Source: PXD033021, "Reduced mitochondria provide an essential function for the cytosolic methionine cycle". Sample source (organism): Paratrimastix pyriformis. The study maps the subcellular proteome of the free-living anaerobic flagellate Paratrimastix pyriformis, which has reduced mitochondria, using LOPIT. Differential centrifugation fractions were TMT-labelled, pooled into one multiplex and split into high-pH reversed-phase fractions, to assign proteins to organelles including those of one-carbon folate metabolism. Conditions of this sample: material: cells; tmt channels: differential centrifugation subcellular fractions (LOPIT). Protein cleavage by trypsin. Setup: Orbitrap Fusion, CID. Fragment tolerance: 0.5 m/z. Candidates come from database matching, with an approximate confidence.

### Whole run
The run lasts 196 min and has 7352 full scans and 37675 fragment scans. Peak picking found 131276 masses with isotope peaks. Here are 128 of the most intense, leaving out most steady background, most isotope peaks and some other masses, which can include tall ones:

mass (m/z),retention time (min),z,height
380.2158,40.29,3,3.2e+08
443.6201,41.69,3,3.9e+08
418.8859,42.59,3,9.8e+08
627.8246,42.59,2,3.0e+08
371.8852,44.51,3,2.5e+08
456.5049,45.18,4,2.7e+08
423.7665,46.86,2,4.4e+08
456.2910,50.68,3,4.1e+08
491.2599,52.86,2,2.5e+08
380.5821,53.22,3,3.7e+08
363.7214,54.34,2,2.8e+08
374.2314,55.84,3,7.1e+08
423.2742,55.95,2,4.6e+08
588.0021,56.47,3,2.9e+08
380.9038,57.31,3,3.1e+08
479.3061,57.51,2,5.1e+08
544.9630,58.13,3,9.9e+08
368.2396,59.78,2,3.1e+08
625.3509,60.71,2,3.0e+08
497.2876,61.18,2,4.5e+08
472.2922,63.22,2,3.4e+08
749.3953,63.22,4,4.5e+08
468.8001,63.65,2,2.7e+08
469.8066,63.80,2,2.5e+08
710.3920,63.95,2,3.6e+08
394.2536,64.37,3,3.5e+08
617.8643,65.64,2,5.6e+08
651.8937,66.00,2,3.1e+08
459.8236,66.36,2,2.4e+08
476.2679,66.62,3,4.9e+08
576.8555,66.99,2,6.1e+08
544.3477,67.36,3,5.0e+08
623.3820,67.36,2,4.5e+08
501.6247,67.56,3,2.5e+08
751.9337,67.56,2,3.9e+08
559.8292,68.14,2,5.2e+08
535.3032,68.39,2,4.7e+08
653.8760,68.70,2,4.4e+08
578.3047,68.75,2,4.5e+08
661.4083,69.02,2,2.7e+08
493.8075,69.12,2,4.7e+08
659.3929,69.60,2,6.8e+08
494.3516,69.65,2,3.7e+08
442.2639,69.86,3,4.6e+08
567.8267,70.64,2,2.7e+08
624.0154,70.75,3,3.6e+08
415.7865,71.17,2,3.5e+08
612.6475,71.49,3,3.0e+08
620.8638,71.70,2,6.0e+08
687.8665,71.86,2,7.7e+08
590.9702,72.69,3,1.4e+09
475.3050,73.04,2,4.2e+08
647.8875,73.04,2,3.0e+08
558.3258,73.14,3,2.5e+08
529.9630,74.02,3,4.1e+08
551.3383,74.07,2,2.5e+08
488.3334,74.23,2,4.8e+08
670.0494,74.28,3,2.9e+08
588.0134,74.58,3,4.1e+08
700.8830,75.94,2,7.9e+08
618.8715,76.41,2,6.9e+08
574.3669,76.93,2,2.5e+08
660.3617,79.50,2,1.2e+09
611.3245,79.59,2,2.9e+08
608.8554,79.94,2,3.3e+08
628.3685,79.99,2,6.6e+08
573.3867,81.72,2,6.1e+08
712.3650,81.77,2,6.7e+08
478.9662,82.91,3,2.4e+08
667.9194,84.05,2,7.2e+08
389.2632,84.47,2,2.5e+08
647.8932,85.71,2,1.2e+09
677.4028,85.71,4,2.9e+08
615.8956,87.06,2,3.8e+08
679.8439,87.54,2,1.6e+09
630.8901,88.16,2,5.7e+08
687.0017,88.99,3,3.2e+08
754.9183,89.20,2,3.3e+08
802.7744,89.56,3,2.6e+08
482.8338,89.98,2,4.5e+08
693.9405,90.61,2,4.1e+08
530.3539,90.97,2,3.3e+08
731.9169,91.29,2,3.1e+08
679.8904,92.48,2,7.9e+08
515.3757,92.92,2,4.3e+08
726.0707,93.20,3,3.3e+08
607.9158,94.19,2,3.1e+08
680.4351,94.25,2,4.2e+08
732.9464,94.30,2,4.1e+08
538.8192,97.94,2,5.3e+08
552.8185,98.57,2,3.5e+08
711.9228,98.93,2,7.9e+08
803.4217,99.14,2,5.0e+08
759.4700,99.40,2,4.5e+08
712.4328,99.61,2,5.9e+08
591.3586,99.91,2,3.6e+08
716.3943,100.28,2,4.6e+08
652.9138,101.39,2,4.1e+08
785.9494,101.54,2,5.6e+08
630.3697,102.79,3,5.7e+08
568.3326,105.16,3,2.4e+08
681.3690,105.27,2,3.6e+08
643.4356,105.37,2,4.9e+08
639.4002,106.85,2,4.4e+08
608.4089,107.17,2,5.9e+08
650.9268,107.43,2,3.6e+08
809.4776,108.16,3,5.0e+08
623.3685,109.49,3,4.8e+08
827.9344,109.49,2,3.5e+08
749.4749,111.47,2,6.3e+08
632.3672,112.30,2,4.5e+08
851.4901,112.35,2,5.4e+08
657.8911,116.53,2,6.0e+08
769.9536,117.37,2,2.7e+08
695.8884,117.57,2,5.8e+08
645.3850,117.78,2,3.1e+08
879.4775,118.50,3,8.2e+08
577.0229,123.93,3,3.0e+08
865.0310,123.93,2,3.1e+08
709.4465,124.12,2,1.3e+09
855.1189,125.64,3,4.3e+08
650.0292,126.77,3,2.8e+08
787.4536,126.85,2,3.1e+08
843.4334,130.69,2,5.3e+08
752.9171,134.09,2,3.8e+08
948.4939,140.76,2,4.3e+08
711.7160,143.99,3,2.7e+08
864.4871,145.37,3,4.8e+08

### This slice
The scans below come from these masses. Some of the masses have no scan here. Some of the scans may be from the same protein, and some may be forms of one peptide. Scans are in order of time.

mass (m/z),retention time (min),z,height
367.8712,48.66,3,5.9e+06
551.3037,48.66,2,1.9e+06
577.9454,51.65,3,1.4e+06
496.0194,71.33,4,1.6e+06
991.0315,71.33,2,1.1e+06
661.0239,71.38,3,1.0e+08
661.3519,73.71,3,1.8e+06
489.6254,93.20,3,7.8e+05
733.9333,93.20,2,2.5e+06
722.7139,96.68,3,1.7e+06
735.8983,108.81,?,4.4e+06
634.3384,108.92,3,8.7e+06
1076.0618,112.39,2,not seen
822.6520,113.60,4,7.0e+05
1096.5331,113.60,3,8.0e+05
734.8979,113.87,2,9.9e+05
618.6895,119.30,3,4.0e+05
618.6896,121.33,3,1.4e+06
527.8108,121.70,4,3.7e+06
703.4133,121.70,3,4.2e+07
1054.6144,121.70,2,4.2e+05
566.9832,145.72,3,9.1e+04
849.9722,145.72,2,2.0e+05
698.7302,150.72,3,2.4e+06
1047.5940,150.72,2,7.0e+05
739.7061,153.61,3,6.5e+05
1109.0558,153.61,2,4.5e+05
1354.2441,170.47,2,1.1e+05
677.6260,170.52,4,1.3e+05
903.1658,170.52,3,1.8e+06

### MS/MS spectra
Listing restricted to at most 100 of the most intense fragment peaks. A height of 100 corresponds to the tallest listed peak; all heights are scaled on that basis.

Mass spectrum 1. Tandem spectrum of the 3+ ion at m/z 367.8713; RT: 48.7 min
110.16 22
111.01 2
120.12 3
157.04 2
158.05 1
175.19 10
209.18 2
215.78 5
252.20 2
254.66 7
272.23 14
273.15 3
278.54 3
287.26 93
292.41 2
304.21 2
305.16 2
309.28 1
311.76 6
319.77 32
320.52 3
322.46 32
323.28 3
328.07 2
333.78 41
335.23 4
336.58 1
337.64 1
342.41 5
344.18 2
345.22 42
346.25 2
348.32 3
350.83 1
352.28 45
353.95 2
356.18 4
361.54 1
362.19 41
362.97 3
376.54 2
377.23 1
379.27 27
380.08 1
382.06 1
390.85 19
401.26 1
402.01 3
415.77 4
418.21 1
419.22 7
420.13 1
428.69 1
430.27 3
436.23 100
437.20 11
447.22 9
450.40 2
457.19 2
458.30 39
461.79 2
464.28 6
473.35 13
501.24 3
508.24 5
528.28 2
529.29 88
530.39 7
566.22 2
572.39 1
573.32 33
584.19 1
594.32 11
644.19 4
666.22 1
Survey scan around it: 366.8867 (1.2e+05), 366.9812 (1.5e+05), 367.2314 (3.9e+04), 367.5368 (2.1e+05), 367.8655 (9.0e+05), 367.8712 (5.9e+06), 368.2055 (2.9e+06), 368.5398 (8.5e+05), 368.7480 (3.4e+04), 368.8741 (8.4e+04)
Top candidate: [TMT6plex]-DIAHNFR (confidence 99%)
Annotation:
110.16 → Imm-H
120.12 → Imm-F
175.19 → y(1)
287.26 → y(4)++
305.16 → y(2)-NH3
322.46 → y(5)++
333.78 → b(4)++
345.22 → b(1)
362.19 → precursor-H2O+++
379.27 → y(6)++
390.85 → b(5)++
419.22 → y(3)-NH3
420.13 → y(3)-NH3 iso1
430.27 → a(2)
436.23 → y(3)
437.20 → y(3) iso1
458.30 → b(2)
464.28 → b(6)++
529.29 → b(3)
530.39 → b(3) iso1
573.32 → y(4)

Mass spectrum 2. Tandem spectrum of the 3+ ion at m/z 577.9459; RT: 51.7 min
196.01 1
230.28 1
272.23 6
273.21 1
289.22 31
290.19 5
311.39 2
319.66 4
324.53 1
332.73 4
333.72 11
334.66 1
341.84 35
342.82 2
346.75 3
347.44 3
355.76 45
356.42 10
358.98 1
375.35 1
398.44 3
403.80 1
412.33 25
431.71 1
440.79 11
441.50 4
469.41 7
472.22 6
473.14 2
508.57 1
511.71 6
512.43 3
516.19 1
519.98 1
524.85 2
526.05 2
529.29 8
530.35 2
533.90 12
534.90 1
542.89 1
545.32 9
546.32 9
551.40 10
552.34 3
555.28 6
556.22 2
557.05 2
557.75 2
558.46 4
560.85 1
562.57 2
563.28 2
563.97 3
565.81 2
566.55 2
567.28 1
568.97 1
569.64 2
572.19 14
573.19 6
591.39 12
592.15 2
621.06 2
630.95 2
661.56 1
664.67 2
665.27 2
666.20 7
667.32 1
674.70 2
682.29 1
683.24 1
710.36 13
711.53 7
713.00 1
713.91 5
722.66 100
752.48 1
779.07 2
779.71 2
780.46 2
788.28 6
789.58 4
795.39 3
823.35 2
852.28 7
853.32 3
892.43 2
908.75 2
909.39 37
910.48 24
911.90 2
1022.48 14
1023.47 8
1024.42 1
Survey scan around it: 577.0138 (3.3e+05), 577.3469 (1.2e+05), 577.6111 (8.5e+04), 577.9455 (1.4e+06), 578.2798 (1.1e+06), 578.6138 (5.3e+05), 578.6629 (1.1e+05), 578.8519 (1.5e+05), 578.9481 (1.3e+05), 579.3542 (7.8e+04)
Top candidate: [TMT6plex]-AGNTHLGGEDFDNR (confidence 99%)
Annotation:
272.23 → y(2)-NH3
289.22 → y(2)
333.72 → y(5)++
355.76 → b(5)++
412.33 → b(6)++
440.79 → b(7)++
469.41 → b(8)++
472.22 → b(3)
473.14 → b(3) iso1
511.71 → y(9)++
533.90 → b(9)++
545.32 → a(4)
551.40 → y(4)
552.34 → y(4) iso1
555.28 → b(4)-H2O
556.22 → b(4)-H2O iso1
572.19 → precursor-H2O+++
591.39 → b(10)++
710.36 → b(5)
711.53 → b(5) iso1
722.66 → b(12)++
795.39 → y(6)
823.35 → b(6)
852.28 → y(7)
853.32 → y(7) iso1
909.39 → y(8)
910.48 → y(8) iso1
1022.48 → y(9)
1023.47 → y(9) iso1

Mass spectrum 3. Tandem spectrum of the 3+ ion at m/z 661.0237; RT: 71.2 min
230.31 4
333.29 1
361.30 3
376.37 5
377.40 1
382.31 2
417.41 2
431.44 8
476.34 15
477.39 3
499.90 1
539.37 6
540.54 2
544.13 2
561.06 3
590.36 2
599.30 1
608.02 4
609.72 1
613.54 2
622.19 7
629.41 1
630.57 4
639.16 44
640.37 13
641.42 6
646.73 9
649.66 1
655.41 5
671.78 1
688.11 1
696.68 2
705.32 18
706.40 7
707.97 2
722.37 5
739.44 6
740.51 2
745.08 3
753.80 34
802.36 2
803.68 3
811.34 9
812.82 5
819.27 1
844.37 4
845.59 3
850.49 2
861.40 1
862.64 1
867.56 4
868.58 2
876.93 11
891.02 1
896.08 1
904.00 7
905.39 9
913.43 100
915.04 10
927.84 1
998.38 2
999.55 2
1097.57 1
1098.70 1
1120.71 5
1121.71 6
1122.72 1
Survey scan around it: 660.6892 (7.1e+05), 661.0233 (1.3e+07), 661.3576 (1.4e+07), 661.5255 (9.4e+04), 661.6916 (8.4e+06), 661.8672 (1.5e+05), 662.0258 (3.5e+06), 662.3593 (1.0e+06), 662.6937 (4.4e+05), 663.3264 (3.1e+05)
Top candidate: [TMT6plex]-MDNDRPGVQVTYK[TMT6plex] (confidence 99%)
Annotation:
361.30 → b(1)
376.37 → y(1)
377.40 → y(1) iso1
476.34 → b(2)
477.39 → b(2) iso1
539.37 → y(2)
540.54 → y(2) iso1
561.06 → y(8)++
639.16 → y(9)++
640.37 → y(3)
641.42 → y(3) iso1
696.68 → y(10)++
705.32 → b(4)
706.40 → b(4) iso1
739.44 → y(4)
740.51 → y(4) iso1
753.80 → y(11)++
803.68 → b(12)++
811.34 → y(12)++
844.37 → b(5)-NH3
867.56 → y(5)
868.58 → y(5) iso1
1120.71 → y(8)

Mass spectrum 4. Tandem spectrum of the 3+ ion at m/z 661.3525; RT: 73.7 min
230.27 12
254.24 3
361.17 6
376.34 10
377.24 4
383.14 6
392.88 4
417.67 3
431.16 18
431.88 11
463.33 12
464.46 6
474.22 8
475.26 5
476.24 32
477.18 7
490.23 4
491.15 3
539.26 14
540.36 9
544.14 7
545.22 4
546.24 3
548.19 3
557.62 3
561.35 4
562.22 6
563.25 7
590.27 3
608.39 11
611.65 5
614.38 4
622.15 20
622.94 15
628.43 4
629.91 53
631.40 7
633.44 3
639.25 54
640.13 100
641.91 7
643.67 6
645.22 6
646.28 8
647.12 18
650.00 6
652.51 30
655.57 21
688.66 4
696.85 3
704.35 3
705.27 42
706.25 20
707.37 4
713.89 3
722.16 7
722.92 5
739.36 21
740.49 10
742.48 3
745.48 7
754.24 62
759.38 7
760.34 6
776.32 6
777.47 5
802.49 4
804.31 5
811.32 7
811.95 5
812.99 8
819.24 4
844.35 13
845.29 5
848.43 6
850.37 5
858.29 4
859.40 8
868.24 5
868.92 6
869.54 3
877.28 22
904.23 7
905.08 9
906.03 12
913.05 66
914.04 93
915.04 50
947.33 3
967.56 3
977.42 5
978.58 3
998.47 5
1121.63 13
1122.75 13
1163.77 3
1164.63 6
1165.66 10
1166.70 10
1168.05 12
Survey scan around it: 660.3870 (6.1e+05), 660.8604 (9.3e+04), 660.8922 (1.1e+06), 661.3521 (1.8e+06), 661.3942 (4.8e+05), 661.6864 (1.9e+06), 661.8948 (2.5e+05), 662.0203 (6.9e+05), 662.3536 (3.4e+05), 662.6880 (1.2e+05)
Relative to scan 3, the neutral mass is about 0.99 Da heavier. Shared peaks include that scan's b(4), y(1), y(2), y(4), y(8)++, y(9)++, y(10)++ and y(11)++.
Top candidate: [TMT6plex]-MDNDRPGVQ[Deamidated]VTYK[TMT6plex] (confidence 99%)
Annotation:
361.17 → b(1)
376.34 → y(1)
431.16 → b(5)++
476.24 → b(2)
477.18 → b(2) iso1
539.26 → y(2)
561.35 → y(8)++
562.22 → a(3)
590.27 → b(3)
622.15 → b(9)++
639.25 → y(9)++
655.57 → precursor-H2O+++
696.85 → y(10)++
705.27 → b(4)
706.25 → b(4) iso1
739.36 → y(4)
740.49 → y(4) iso1
754.24 → y(11)++
844.35 → b(5)-NH3
845.29 → b(5)-NH3 iso1
967.56 → y(6)
1121.63 → y(8)

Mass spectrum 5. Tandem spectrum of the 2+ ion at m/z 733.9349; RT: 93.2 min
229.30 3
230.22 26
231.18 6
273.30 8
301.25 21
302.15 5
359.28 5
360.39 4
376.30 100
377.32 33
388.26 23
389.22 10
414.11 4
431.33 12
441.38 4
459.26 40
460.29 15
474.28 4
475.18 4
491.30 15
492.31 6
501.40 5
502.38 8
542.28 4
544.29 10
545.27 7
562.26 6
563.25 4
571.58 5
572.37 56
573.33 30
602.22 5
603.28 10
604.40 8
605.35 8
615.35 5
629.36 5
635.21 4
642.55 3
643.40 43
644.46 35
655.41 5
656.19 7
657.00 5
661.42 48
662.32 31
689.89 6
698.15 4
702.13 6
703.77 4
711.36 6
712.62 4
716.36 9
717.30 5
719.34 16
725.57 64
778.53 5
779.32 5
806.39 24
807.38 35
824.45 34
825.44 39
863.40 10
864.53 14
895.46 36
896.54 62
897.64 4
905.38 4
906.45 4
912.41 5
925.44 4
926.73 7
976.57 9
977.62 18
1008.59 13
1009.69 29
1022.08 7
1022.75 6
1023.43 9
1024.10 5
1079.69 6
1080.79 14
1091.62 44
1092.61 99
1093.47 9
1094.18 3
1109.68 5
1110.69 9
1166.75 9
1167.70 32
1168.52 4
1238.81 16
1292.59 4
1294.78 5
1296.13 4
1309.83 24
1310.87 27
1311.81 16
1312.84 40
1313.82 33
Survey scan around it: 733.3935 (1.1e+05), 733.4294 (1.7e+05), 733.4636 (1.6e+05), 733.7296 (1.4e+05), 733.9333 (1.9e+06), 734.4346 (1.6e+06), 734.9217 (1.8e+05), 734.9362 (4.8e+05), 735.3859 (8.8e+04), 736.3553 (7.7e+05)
Top candidate: [TMT6plex]-ASAIAYGLDK[TMT6plex] (confidence 99%)
Annotation:
273.30 → a(1)
301.25 → b(1)
359.28 → y(1)-NH3
376.30 → y(1)
377.32 → y(1) iso1
388.26 → b(2)
431.33 → a(3)
441.38 → b(3)-H2O
459.26 → b(3)
460.29 → b(3) iso1
474.28 → y(2)-NH3
491.30 → y(2)
492.31 → y(2) iso1
544.29 → a(4)
572.37 → b(4)
604.40 → y(3)
643.40 → b(5)
661.42 → y(4)
806.39 → b(6)
824.45 → y(5)
863.40 → b(7)
895.46 → y(6)
976.57 → b(8)
1008.59 → y(7)
1079.69 → y(8)
1091.62 → b(9)
1166.75 → y(9)

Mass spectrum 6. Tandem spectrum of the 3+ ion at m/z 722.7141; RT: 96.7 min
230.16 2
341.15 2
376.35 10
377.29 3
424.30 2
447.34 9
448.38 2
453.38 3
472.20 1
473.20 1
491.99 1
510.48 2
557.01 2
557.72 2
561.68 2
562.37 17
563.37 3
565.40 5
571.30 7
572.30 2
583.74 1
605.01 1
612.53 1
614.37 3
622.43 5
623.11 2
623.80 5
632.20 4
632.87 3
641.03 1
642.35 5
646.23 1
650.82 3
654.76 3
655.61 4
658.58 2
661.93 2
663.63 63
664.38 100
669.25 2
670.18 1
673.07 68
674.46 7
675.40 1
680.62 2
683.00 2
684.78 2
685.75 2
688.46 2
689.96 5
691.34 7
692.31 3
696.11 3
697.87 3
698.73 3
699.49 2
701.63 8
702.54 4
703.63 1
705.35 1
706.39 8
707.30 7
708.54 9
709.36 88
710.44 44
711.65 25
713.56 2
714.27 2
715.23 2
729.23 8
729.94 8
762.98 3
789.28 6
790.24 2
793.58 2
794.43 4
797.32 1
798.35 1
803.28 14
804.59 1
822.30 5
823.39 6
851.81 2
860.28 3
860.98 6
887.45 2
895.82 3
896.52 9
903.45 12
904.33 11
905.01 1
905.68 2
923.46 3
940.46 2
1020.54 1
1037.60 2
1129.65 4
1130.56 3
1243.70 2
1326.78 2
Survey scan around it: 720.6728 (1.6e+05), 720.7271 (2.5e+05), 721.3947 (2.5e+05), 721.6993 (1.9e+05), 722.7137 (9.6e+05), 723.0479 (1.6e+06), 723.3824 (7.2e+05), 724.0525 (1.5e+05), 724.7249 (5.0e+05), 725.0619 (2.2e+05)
Top candidate: [TMT6plex]-NQVAM[Oxidation]NPENTIFDAK[TMT6plex] (confidence 99%)
Annotation:
376.35 → y(1)
377.29 → y(1) iso1
447.34 → y(2)
448.38 → y(2) iso1
562.37 → y(3)
563.37 → y(3) iso1
565.40 → b(8)++
571.30 → b(3)
572.30 → b(3) iso1
622.43 → b(9)++
642.35 → b(4)
663.63 → b(10)-H2O++
673.07 → b(10)++
709.36 → y(4)
710.44 → y(4) iso1
729.23 → b(11)++
762.98 → y(11)++
803.28 → b(12)++
903.45 → b(6)
923.46 → y(6)
1037.60 → y(7)
1129.65 → b(8)
1130.56 → b(8) iso1
1243.70 → b(9)

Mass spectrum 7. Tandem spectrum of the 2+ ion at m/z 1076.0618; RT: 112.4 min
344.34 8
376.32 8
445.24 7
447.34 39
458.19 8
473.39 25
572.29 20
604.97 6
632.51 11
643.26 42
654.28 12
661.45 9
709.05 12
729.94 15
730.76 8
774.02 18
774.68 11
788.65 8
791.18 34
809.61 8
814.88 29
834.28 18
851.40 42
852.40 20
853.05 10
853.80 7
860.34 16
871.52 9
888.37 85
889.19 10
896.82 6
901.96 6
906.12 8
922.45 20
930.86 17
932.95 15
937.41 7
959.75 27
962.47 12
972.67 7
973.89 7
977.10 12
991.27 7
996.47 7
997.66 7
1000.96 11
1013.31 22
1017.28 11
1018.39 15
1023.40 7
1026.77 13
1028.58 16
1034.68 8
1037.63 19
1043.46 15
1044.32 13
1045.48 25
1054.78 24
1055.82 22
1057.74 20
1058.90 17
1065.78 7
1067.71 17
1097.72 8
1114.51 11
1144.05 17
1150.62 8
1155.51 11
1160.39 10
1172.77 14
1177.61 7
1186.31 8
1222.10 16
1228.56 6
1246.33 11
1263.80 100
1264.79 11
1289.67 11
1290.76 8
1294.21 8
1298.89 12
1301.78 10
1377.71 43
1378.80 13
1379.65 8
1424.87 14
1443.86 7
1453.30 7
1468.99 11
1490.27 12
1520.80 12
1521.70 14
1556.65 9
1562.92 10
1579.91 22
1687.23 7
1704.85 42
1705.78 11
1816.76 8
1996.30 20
Against scan 6, this peptide measures about 15.01 Da lighter. The peaks in common include scan 6's y(1), y(2) and y(7). Moved by the same mass: scan 6's b(6) to 888.37, b(8) to 1114.51, b(9) to 1228.56.
Top candidate: [TMT6plex]-NQ[Deamidated]VAMNPENTIFDAK[TMT6plex] (confidence 85%); or [TMT6plex]-N[Deamidated]QVAMNPENTIFDAK[TMT6plex] (confidence 15%)
These differ only in where the modification sits.
Annotation, assuming the first:
344.34 → b(1)
376.32 → y(1)
445.24 → a(2)
447.34 → y(2)
473.39 → b(2)
572.29 → b(3)
632.51 → y(9)++
643.26 → b(4)
860.34 → a(6)
871.52 → b(6)-NH3
888.37 → b(6)
889.19 → b(6) iso1
1037.63 → y(7)
1114.51 → b(8)
1228.56 → b(9)
1263.80 → y(9)
1264.79 → y(9) iso1
1377.71 → y(10)
1378.80 → y(10) iso1
1424.87 → b(11)-H2O
1579.91 → y(12)
1704.85 → b(13)
1705.78 → b(13) iso1

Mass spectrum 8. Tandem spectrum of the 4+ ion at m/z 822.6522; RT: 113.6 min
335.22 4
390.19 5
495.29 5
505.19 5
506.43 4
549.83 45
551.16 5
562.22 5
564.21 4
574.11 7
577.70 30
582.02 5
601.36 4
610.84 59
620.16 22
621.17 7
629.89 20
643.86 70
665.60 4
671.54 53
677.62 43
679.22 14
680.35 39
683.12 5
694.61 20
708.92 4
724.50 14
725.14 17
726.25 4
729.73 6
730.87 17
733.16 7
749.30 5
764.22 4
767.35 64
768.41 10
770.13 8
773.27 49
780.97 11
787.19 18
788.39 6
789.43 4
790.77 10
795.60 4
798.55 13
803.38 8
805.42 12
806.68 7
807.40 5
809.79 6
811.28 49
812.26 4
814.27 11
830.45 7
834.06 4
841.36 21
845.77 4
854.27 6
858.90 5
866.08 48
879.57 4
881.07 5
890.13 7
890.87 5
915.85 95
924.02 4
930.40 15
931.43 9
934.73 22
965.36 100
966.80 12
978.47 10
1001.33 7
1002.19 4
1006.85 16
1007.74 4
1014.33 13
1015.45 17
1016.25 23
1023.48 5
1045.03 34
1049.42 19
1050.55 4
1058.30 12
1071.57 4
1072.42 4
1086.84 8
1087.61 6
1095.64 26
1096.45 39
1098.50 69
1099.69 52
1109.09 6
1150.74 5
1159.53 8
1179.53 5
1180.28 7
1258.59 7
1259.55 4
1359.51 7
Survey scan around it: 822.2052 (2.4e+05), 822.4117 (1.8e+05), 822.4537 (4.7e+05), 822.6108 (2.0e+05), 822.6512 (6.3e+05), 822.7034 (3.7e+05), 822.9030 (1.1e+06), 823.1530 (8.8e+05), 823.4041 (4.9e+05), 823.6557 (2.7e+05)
Top candidate: [TMT6plex]-ETAEAYLGRPVENAVVTC[Carbamidomethyl]PAYFN[Deamidated]DSQR (confidence 90%); or [TMT6plex]-ETAEAYLGRPVENAVVTC[Carbamidomethyl]PAYFNDSQ[Deamidated]R (confidence 5%)
These differ only in where the modification sits.
Annotation, assuming the first:
390.19 → y(3)
505.19 → y(4)
549.83 → y(9)++
610.84 → b(9)++
620.16 → y(5)
621.17 → y(5) iso1
629.89 → y(10)++
680.35 → y(11)++
749.30 → y(6)-H2O
767.35 → y(6)
768.41 → y(6) iso1
830.45 → b(13)++
866.08 → b(14)++
915.85 → b(15)++
930.40 → y(7)
931.43 → y(7) iso1
965.36 → b(16)++
1001.33 → y(8)
1002.19 → y(8) iso1
1015.45 → b(17)++
1095.64 → b(18)++
1098.50 → y(9)
1099.69 → y(9) iso1
1258.59 → y(10)
1259.55 → y(10) iso1
1359.51 → y(11)

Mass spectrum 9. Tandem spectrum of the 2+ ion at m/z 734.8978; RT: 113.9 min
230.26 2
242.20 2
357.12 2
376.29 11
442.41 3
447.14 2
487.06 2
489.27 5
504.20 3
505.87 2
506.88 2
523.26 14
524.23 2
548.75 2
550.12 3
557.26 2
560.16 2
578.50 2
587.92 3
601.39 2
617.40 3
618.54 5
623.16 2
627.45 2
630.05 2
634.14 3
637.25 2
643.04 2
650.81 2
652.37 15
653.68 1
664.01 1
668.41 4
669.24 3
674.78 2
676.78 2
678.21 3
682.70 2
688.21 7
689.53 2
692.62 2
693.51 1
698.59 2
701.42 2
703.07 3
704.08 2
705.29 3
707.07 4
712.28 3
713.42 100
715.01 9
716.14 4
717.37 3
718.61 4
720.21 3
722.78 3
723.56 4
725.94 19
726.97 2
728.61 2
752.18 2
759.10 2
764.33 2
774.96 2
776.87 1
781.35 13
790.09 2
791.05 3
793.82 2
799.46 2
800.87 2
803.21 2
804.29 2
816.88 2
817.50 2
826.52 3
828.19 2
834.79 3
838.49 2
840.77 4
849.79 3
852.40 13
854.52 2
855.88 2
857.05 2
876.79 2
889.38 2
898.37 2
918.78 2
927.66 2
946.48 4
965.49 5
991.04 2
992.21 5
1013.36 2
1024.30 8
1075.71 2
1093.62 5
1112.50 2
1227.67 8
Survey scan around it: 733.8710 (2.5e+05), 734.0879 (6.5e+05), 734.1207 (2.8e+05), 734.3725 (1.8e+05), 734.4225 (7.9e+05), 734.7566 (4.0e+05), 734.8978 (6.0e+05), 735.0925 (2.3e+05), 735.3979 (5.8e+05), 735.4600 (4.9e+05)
Top candidate: LQDFLAEEFK[TMT6plex] (confidence 99%)
Annotation:
376.29 → y(1)
504.20 → b(4)
523.26 → y(2)
524.23 → y(2) iso1
617.40 → b(5)
652.37 → y(3)
688.21 → b(6)
725.94 → precursor-H2O++
781.35 → y(4)
817.50 → b(7)
852.40 → y(5)
946.48 → b(8)
965.49 → y(6)
1093.62 → b(9)
1112.50 → y(7)
1227.67 → y(8)

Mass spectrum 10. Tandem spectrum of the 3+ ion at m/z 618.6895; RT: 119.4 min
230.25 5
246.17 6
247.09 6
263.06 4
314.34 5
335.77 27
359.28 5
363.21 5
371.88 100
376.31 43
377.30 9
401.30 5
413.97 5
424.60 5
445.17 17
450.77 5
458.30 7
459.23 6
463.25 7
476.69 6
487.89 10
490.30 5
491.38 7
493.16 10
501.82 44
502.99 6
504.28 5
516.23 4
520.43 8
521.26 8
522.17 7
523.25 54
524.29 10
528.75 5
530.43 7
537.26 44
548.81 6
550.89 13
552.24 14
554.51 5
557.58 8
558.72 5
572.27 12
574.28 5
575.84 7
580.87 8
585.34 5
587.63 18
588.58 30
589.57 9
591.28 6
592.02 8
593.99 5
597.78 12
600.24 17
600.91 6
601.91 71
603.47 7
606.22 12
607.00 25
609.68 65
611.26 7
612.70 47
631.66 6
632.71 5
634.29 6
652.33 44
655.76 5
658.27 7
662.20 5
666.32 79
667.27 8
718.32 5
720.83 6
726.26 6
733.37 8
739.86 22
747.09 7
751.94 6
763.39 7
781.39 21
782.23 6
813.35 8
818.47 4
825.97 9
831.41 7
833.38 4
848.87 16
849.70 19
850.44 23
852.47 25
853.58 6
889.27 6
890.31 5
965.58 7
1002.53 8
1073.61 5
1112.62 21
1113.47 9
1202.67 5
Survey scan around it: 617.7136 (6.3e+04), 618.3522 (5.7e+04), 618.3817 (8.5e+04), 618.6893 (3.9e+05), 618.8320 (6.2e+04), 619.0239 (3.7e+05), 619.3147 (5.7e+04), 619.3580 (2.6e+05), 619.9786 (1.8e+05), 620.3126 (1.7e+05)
Relative to scan 9, this peptide measures about 385.27 Da heavier. Recurring here: scan 9's y(1), y(2), y(3), y(4), y(5), y(6) and y(7). Moved by the same mass: that scan's b(5) to 1002.53 (b(6) here), b(6) to 1073.61 (b(7) here), b(7) to 1202.67 (b(8) here).
Top candidate: [TMT6plex]-RLQDFLAEEFK[TMT6plex] (confidence 99%)
Annotation:
359.28 → y(1)-NH3
371.88 → b(4)++
376.31 → y(1)
377.30 → y(1) iso1
445.17 → b(5)++
501.82 → b(6)++
523.25 → y(2)
524.29 → y(2) iso1
537.26 → b(7)++
601.91 → b(8)++
612.70 → precursor-H2O+++
652.33 → y(3)
666.32 → b(9)++
739.86 → b(10)++
763.39 → y(4)-H2O
781.39 → y(4)
782.23 → y(4) iso1
852.47 → y(5)
853.58 → y(5) iso1
965.58 → y(6)
1002.53 → b(6)
1073.61 → b(7)
1112.62 → y(7)
1113.47 → y(7) iso1
1202.67 → b(8)

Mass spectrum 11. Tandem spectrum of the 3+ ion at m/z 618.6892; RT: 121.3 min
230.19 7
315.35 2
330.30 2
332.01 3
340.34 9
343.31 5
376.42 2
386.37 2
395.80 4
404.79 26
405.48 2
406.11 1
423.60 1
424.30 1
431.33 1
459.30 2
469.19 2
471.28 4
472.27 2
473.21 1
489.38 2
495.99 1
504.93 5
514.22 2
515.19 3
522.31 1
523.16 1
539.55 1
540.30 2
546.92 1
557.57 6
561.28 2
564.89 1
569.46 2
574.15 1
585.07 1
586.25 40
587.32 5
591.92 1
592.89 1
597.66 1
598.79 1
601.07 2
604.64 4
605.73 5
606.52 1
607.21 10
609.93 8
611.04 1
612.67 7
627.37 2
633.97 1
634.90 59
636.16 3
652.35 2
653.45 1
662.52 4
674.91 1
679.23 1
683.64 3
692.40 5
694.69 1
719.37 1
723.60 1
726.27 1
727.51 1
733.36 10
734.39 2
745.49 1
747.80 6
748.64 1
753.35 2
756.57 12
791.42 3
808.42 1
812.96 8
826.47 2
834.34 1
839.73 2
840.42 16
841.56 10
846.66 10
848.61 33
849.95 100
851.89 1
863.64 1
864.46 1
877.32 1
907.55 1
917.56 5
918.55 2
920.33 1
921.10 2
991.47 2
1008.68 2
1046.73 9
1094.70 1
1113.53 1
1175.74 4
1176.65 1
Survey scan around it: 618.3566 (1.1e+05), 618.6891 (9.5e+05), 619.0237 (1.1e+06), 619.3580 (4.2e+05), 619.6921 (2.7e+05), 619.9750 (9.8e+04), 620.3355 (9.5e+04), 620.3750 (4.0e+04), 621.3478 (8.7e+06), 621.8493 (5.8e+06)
Top candidate: [TMT6plex]-LQDFLAEEFK[TMT6plex]R (confidence 99%)
Annotation:
340.34 → y(3)++
343.31 → b(1)
404.79 → y(4)++
471.28 → b(2)
561.28 → y(7)++
586.25 → b(3)
587.32 → b(3) iso1
634.90 → y(8)++
692.40 → y(9)++
733.36 → b(4)
734.39 → b(4) iso1
756.57 → y(10)++
791.42 → y(4)-NH3
840.42 → b(10)++
846.66 → b(5)
917.56 → b(6)
918.55 → b(6) iso1
1008.68 → y(6)
1046.73 → b(7)
1175.74 → b(8)
1176.65 → b(8) iso1

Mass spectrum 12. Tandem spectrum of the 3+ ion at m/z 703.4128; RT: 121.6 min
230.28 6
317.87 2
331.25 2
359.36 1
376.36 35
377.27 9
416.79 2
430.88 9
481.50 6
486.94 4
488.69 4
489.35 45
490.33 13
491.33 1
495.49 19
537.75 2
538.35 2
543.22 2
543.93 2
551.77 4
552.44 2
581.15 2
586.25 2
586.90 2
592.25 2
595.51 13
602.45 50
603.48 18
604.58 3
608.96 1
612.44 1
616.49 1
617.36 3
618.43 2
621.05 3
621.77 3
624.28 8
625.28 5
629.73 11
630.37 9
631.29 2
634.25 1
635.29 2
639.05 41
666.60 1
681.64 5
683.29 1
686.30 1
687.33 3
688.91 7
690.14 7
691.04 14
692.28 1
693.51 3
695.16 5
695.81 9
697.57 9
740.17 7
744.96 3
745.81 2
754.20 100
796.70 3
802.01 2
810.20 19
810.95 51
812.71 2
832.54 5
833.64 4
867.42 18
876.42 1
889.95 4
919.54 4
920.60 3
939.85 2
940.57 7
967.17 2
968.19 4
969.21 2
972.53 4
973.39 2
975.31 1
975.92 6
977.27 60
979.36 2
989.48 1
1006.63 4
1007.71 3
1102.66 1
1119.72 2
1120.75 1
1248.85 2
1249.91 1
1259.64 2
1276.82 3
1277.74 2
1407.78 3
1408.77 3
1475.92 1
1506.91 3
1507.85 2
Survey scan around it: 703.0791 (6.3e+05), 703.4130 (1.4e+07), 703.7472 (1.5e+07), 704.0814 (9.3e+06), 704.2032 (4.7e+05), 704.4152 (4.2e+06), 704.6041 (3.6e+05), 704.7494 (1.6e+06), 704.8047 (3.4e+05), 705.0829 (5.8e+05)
Top candidate: [TMT6plex]-TFRPEEISSMVLIK[TMT6plex] (confidence 99%)
Annotation:
317.87 → b(3)++
331.25 → b(1)
376.36 → y(1)
377.27 → y(1) iso1
416.79 → y(5)++
430.88 → b(5)++
489.35 → y(2)
490.33 → y(2) iso1
495.49 → b(6)++ or y(7)-NH3++
595.51 → b(8)++
602.45 → y(3)
603.48 → y(3) iso1
617.36 → b(3)-NH3
629.73 → b(9)-H2O++
639.05 → b(9)++
695.81 → b(10)-NH3++ or b(10)-H2O++
697.57 → precursor-H2O+++
754.20 → b(11)++
810.20 → b(12)++
832.54 → y(5)
867.42 → b(13)++
919.54 → y(6)
920.60 → y(6) iso1
972.53 → b(6)-NH3
973.39 → b(6)-NH3 iso1
1006.63 → y(7)
1007.71 → y(7) iso1
1119.72 → y(8)
1120.75 → y(8) iso1
1276.82 → b(9)
1277.74 → b(9) iso1
1407.78 → b(10)
1408.77 → b(10) iso1
1506.91 → b(11)
1507.85 → b(11) iso1

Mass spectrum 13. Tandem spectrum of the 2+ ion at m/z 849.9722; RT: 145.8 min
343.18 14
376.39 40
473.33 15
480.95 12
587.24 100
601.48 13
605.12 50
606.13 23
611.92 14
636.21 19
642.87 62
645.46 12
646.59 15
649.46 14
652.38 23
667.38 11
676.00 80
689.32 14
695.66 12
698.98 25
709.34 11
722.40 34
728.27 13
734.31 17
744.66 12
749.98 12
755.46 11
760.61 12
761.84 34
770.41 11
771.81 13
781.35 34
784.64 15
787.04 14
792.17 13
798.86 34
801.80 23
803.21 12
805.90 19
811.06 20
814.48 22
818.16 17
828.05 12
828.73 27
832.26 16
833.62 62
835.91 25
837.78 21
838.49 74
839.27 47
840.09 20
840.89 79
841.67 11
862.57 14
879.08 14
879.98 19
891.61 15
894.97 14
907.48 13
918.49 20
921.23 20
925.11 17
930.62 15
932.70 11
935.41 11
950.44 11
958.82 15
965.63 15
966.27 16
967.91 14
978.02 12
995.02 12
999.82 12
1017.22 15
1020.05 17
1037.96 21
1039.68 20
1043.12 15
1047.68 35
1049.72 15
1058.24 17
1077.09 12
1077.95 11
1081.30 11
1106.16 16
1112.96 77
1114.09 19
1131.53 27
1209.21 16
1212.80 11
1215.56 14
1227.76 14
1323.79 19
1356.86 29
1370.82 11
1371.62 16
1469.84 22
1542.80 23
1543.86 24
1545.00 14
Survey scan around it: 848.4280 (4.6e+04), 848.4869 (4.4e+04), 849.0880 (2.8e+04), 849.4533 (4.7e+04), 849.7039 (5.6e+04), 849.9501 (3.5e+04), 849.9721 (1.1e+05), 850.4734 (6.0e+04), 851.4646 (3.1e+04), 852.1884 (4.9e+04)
Relative to scan 9, the neutral mass is about 230.15 Da heavier. Recurring here: scan 9's y(1), y(3), y(4), y(6), y(7) and y(8). Moved by the same mass: that scan's b(4) to 734.31, b(6) to 918.49, b(7) to 1047.68, b(9) to 1323.79.
Top candidate: [TMT6plex]-LQ[Deamidated]DFLAEEFK[TMT6plex] (confidence 98%)
Annotation:
343.18 → b(1)
376.39 → y(1)
587.24 → b(3)
652.38 → y(3)
734.31 → b(4)
781.35 → y(4)
840.89 → precursor-H2O++
918.49 → b(6)
965.63 → y(6)
1047.68 → b(7)
1112.96 → y(7)
1114.09 → y(7) iso1
1227.76 → y(8)
1323.79 → b(9)
1356.86 → y(9)

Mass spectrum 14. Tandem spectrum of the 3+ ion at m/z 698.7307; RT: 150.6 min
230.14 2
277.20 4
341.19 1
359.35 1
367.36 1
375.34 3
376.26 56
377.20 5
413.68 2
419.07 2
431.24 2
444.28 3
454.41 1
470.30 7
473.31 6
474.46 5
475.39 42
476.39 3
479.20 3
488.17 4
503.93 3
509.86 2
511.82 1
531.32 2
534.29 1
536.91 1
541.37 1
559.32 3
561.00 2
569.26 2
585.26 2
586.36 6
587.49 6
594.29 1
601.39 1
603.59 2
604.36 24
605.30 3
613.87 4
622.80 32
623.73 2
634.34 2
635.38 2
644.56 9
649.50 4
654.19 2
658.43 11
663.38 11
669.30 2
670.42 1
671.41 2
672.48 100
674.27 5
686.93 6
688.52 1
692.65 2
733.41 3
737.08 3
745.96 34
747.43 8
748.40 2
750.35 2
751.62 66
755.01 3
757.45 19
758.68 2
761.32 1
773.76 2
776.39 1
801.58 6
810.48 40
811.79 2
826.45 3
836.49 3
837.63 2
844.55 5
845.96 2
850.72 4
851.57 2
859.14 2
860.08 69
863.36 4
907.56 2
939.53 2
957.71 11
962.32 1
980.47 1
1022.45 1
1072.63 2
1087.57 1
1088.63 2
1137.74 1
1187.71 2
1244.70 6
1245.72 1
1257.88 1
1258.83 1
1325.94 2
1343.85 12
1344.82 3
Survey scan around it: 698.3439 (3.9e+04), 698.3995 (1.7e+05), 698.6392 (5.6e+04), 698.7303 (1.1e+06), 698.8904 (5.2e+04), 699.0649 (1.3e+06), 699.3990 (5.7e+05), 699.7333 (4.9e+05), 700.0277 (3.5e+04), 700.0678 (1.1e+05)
Top candidate: [TMT6plex]-DVSLLSIDDGVFEVK[TMT6plex] (confidence 99%)
Annotation:
376.26 → y(1)
377.20 → y(1) iso1
444.28 → b(2)
475.39 → y(2)
476.39 → y(2) iso1
587.49 → y(3)-NH3
604.36 → y(3)
605.30 → y(3) iso1
622.80 → b(10)++
644.56 → b(4)
663.38 → b(11)-H2O++
672.48 → b(11)++
733.41 → y(4)-H2O
745.96 → b(12)++
751.62 → y(4)
757.45 → b(5)
810.48 → b(13)++
844.55 → b(6)
850.72 → y(5)
851.57 → y(5) iso1
860.08 → b(14)++
957.71 → b(7)
1072.63 → b(8)
1187.71 → b(9)
1244.70 → b(10)
1245.72 → b(10) iso1
1343.85 → b(11)
1344.82 → b(11) iso1

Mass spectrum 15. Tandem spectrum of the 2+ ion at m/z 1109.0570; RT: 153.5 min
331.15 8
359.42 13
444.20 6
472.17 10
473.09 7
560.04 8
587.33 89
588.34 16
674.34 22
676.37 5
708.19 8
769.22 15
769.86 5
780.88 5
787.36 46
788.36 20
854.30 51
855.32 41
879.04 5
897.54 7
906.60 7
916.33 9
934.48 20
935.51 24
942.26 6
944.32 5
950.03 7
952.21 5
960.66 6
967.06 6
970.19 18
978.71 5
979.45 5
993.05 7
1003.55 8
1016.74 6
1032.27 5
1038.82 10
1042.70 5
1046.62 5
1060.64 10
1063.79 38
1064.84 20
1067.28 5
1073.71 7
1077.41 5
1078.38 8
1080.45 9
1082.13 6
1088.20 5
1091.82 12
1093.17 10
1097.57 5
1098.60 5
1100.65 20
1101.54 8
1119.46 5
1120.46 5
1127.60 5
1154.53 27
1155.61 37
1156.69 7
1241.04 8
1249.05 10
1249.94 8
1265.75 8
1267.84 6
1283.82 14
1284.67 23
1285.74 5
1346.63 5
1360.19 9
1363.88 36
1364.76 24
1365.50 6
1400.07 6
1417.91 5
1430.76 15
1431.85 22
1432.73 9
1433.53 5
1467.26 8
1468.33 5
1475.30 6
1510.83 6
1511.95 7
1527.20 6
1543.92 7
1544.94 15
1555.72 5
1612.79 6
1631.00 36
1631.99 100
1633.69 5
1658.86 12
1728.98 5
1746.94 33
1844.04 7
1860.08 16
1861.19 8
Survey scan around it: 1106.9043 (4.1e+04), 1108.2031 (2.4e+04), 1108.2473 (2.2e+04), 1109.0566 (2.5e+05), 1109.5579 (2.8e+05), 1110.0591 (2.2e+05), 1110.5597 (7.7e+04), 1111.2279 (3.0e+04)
Top candidate: [TMT6plex]-EIDSLFEGQDFFANVTR (confidence 99%)
Annotation:
331.15 → a(1)
359.42 → b(1)
444.20 → a(2)
472.17 → b(2) or y(4)-NH3
560.04 → y(5)
587.33 → b(3)
588.34 → b(3) iso1
674.34 → b(4)
769.22 → b(5)-H2O
787.36 → b(5)
788.36 → b(5) iso1
854.30 → y(7)
906.60 → a(6)
916.33 → b(6)-H2O
934.48 → b(6)
1063.79 → b(7)
1064.84 → b(7) iso1
1080.45 → y(9)-NH3
1097.57 → y(9)
1120.46 → b(8)
1154.53 → y(10)
1283.82 → y(11)
1346.63 → b(10)-NH3
1363.88 → b(10)
1364.76 → b(10) iso1
1430.76 → y(12)
1510.83 → b(11)
1511.95 → b(11) iso1
1543.92 → y(13)
1612.79 → y(14)-H2O
1631.00 → y(14)

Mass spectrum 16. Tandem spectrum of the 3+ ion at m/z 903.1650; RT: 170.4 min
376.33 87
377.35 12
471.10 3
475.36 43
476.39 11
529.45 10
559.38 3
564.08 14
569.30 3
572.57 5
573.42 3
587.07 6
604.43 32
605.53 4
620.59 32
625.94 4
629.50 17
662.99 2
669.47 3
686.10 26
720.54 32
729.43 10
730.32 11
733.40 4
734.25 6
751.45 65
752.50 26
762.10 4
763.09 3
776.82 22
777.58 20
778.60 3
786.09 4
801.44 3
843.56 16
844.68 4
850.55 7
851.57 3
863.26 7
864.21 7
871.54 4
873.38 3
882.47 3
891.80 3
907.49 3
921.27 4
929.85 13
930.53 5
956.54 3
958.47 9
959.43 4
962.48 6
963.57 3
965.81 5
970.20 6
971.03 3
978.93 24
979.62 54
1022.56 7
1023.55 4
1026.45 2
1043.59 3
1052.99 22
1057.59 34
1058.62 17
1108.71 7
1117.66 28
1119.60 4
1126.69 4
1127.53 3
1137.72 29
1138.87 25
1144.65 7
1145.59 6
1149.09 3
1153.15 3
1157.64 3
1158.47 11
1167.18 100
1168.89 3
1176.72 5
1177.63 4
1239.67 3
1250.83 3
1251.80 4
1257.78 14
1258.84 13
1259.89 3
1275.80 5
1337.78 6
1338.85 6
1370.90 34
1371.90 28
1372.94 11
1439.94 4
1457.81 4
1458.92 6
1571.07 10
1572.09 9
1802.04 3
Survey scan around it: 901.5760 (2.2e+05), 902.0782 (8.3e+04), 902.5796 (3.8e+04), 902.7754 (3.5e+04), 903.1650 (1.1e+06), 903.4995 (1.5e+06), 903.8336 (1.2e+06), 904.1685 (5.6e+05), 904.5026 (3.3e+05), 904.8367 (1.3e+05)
Relative to scan 14, this peptide measures about 613.30 Da heavier. Recurring here: scan 14's y(1), y(2), y(3), y(4) and y(5). Moved by the same mass: scan 14's b(2) to 1057.59 (b(9) here), b(4) to 1257.78 (b(11) here), b(5) to 1370.90 (b(12) here), b(6) to 1457.81 (b(13) here), b(7) to 1571.07 (b(14) here).
Top candidate: [TMT6plex]-DLGGGTLDVSLLSIDDGVFEVK[TMT6plex] (confidence 99%)
Annotation:
376.33 → y(1)
377.35 → y(1) iso1
475.36 → y(2)
476.39 → y(2) iso1
529.45 → b(9)++
604.43 → y(3)
605.53 → y(3) iso1
620.59 → b(11)-H2O++
625.94 → y(9)++
629.50 → b(5) or b(11)++
669.47 → y(10)++
686.10 → b(12)++
720.54 → b(13)-H2O++
729.43 → b(13)++
730.32 → b(6)
751.45 → y(4)
752.50 → y(4) iso1
786.09 → b(14)++
843.56 → b(7)
844.68 → b(7) iso1
850.55 → y(5)
851.57 → y(5) iso1
929.85 → b(17)++
930.53 → a(8)
958.47 → b(8)
959.43 → b(8) iso1
978.93 → b(18)++
1022.56 → y(7)
1023.55 → y(7) iso1
1043.59 → b(19)-H2O++
1052.99 → b(19)++
1057.59 → b(9)
1058.62 → b(9) iso1
1119.60 → y(8)-H2O
1126.69 → b(10)-H2O
1127.53 → b(10)-H2O iso1
1137.72 → y(8)
1138.87 → y(8) iso1
1144.65 → b(10)
1145.59 → b(10) iso1
1157.64 → b(21)-H2O++
1250.83 → y(9)
1257.78 → b(11)
1258.84 → b(11) iso1
1337.78 → y(10)
1338.85 → y(10) iso1
1370.90 → b(12)
1371.90 → b(12) iso1
1457.81 → b(13)
1571.07 → b(14)
1572.09 → b(14) iso1

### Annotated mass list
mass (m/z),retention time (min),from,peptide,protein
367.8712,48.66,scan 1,[TMT6plex]-DIAHNFR,Heat shock cognate 70 kDa protein (A0ABQ8ULX2)
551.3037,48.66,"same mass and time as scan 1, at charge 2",[TMT6plex]-DIAHNFR,Heat shock cognate 70 kDa protein (A0ABQ8ULX2)
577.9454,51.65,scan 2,[TMT6plex]-AGNTHLGGEDFDNR,Heat shock cognate 70 kDa protein (A0ABQ8ULX2)
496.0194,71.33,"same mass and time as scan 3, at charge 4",[TMT6plex]-MDNDRPGVQVTYK[TMT6plex],Heat shock cognate 70 kDa protein (A0ABQ8ULX2)
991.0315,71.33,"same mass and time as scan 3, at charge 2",[TMT6plex]-MDNDRPGVQVTYK[TMT6plex],Heat shock cognate 70 kDa protein (A0ABQ8ULX2)
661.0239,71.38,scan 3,[TMT6plex]-MDNDRPGVQVTYK[TMT6plex],Heat shock cognate 70 kDa protein (A0ABQ8ULX2)
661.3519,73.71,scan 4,[TMT6plex]-MDNDRPGVQ[Deamidated]VTYK[TMT6plex],Heat shock cognate 70 kDa protein (A0ABQ8ULX2)
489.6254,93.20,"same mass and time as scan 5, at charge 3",[TMT6plex]-ASAIAYGLDK[TMT6plex],Heat shock cognate 70 kDa protein (A0ABQ8ULX2)
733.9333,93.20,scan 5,[TMT6plex]-ASAIAYGLDK[TMT6plex],Heat shock cognate 70 kDa protein (A0ABQ8ULX2)
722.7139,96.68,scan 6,[TMT6plex]-NQVAM[Oxidation]NPENTIFDAK[TMT6plex],Heat shock cognate 70 kDa protein (A0ABQ8ULX2)
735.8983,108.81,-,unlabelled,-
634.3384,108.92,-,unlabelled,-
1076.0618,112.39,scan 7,[TMT6plex]-NQ[Deamidated]VAMNPENTIFDAK[TMT6plex] (site uncertain),Heat shock cognate 70 kDa protein (A0ABQ8ULX2)
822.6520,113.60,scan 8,[TMT6plex]-ETAEAYLGRPVENAVVTC[Carbamidomethyl]PAYFN[Deamidated]DSQR (site uncertain),Heat shock cognate 70 kDa protein (A0ABQ8ULX2)
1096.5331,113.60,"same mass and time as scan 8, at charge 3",[TMT6plex]-ETAEAYLGRPVENAVVTC[Carbamidomethyl]PAYFN[Deamidated]DSQR (site uncertain),Heat shock cognate 70 kDa protein (A0ABQ8ULX2)
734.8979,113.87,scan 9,LQDFLAEEFK[TMT6plex],Heat shock cognate 70 kDa protein (A0ABQ8ULX2)
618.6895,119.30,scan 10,[TMT6plex]-RLQDFLAEEFK[TMT6plex],Heat shock cognate 70 kDa protein (A0ABQ8ULX2)
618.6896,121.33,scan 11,[TMT6plex]-LQDFLAEEFK[TMT6plex]R,Heat shock cognate 70 kDa protein (A0ABQ8ULX2)
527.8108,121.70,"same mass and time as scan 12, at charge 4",[TMT6plex]-TFRPEEISSMVLIK[TMT6plex],Heat shock cognate 70 kDa protein (A0ABQ8ULX2)
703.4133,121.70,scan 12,[TMT6plex]-TFRPEEISSMVLIK[TMT6plex],Heat shock cognate 70 kDa protein (A0ABQ8ULX2)
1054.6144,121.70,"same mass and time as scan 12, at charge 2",[TMT6plex]-TFRPEEISSMVLIK[TMT6plex],Heat shock cognate 70 kDa protein (A0ABQ8ULX2)
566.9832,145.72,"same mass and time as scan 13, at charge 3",[TMT6plex]-LQ[Deamidated]DFLAEEFK[TMT6plex],Heat shock cognate 70 kDa protein (A0ABQ8ULX2)
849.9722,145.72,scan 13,[TMT6plex]-LQ[Deamidated]DFLAEEFK[TMT6plex],Heat shock cognate 70 kDa protein (A0ABQ8ULX2)
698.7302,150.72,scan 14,[TMT6plex]-DVSLLSIDDGVFEVK[TMT6plex],Heat shock cognate 70 kDa protein (A0ABQ8ULX2)
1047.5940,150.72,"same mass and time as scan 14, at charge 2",[TMT6plex]-DVSLLSIDDGVFEVK[TMT6plex],Heat shock cognate 70 kDa protein (A0ABQ8ULX2)
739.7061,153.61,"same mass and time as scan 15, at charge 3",[TMT6plex]-EIDSLFEGQDFFANVTR,Heat shock cognate 70 kDa protein (A0ABQ8ULX2)
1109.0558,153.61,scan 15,[TMT6plex]-EIDSLFEGQDFFANVTR,Heat shock cognate 70 kDa protein (A0ABQ8ULX2)
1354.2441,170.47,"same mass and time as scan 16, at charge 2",[TMT6plex]-DLGGGTLDVSLLSIDDGVFEVK[TMT6plex],Heat shock cognate 70 kDa protein (A0ABQ8ULX2)
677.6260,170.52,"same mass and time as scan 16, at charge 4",[TMT6plex]-DLGGGTLDVSLLSIDDGVFEVK[TMT6plex],Heat shock cognate 70 kDa protein (A0ABQ8ULX2)
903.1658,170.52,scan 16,[TMT6plex]-DLGGGTLDVSLLSIDDGVFEVK[TMT6plex],Heat shock cognate 70 kDa protein (A0ABQ8ULX2)

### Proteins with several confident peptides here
- Scans 1, 2, 3, 4, 5, 6, 7, 8, 9, 10, 11, 12, 13, 14, 15 and 16: 13 peptides of Heat shock cognate 70 kDa protein (PAPYR_3570, A0ABQ8ULX2). These scans cover residues 60-74, 100-112, 117-130, 133-159, 182-191, 203-224, 227-251, 256-262 and 287-303 of its 674 residues.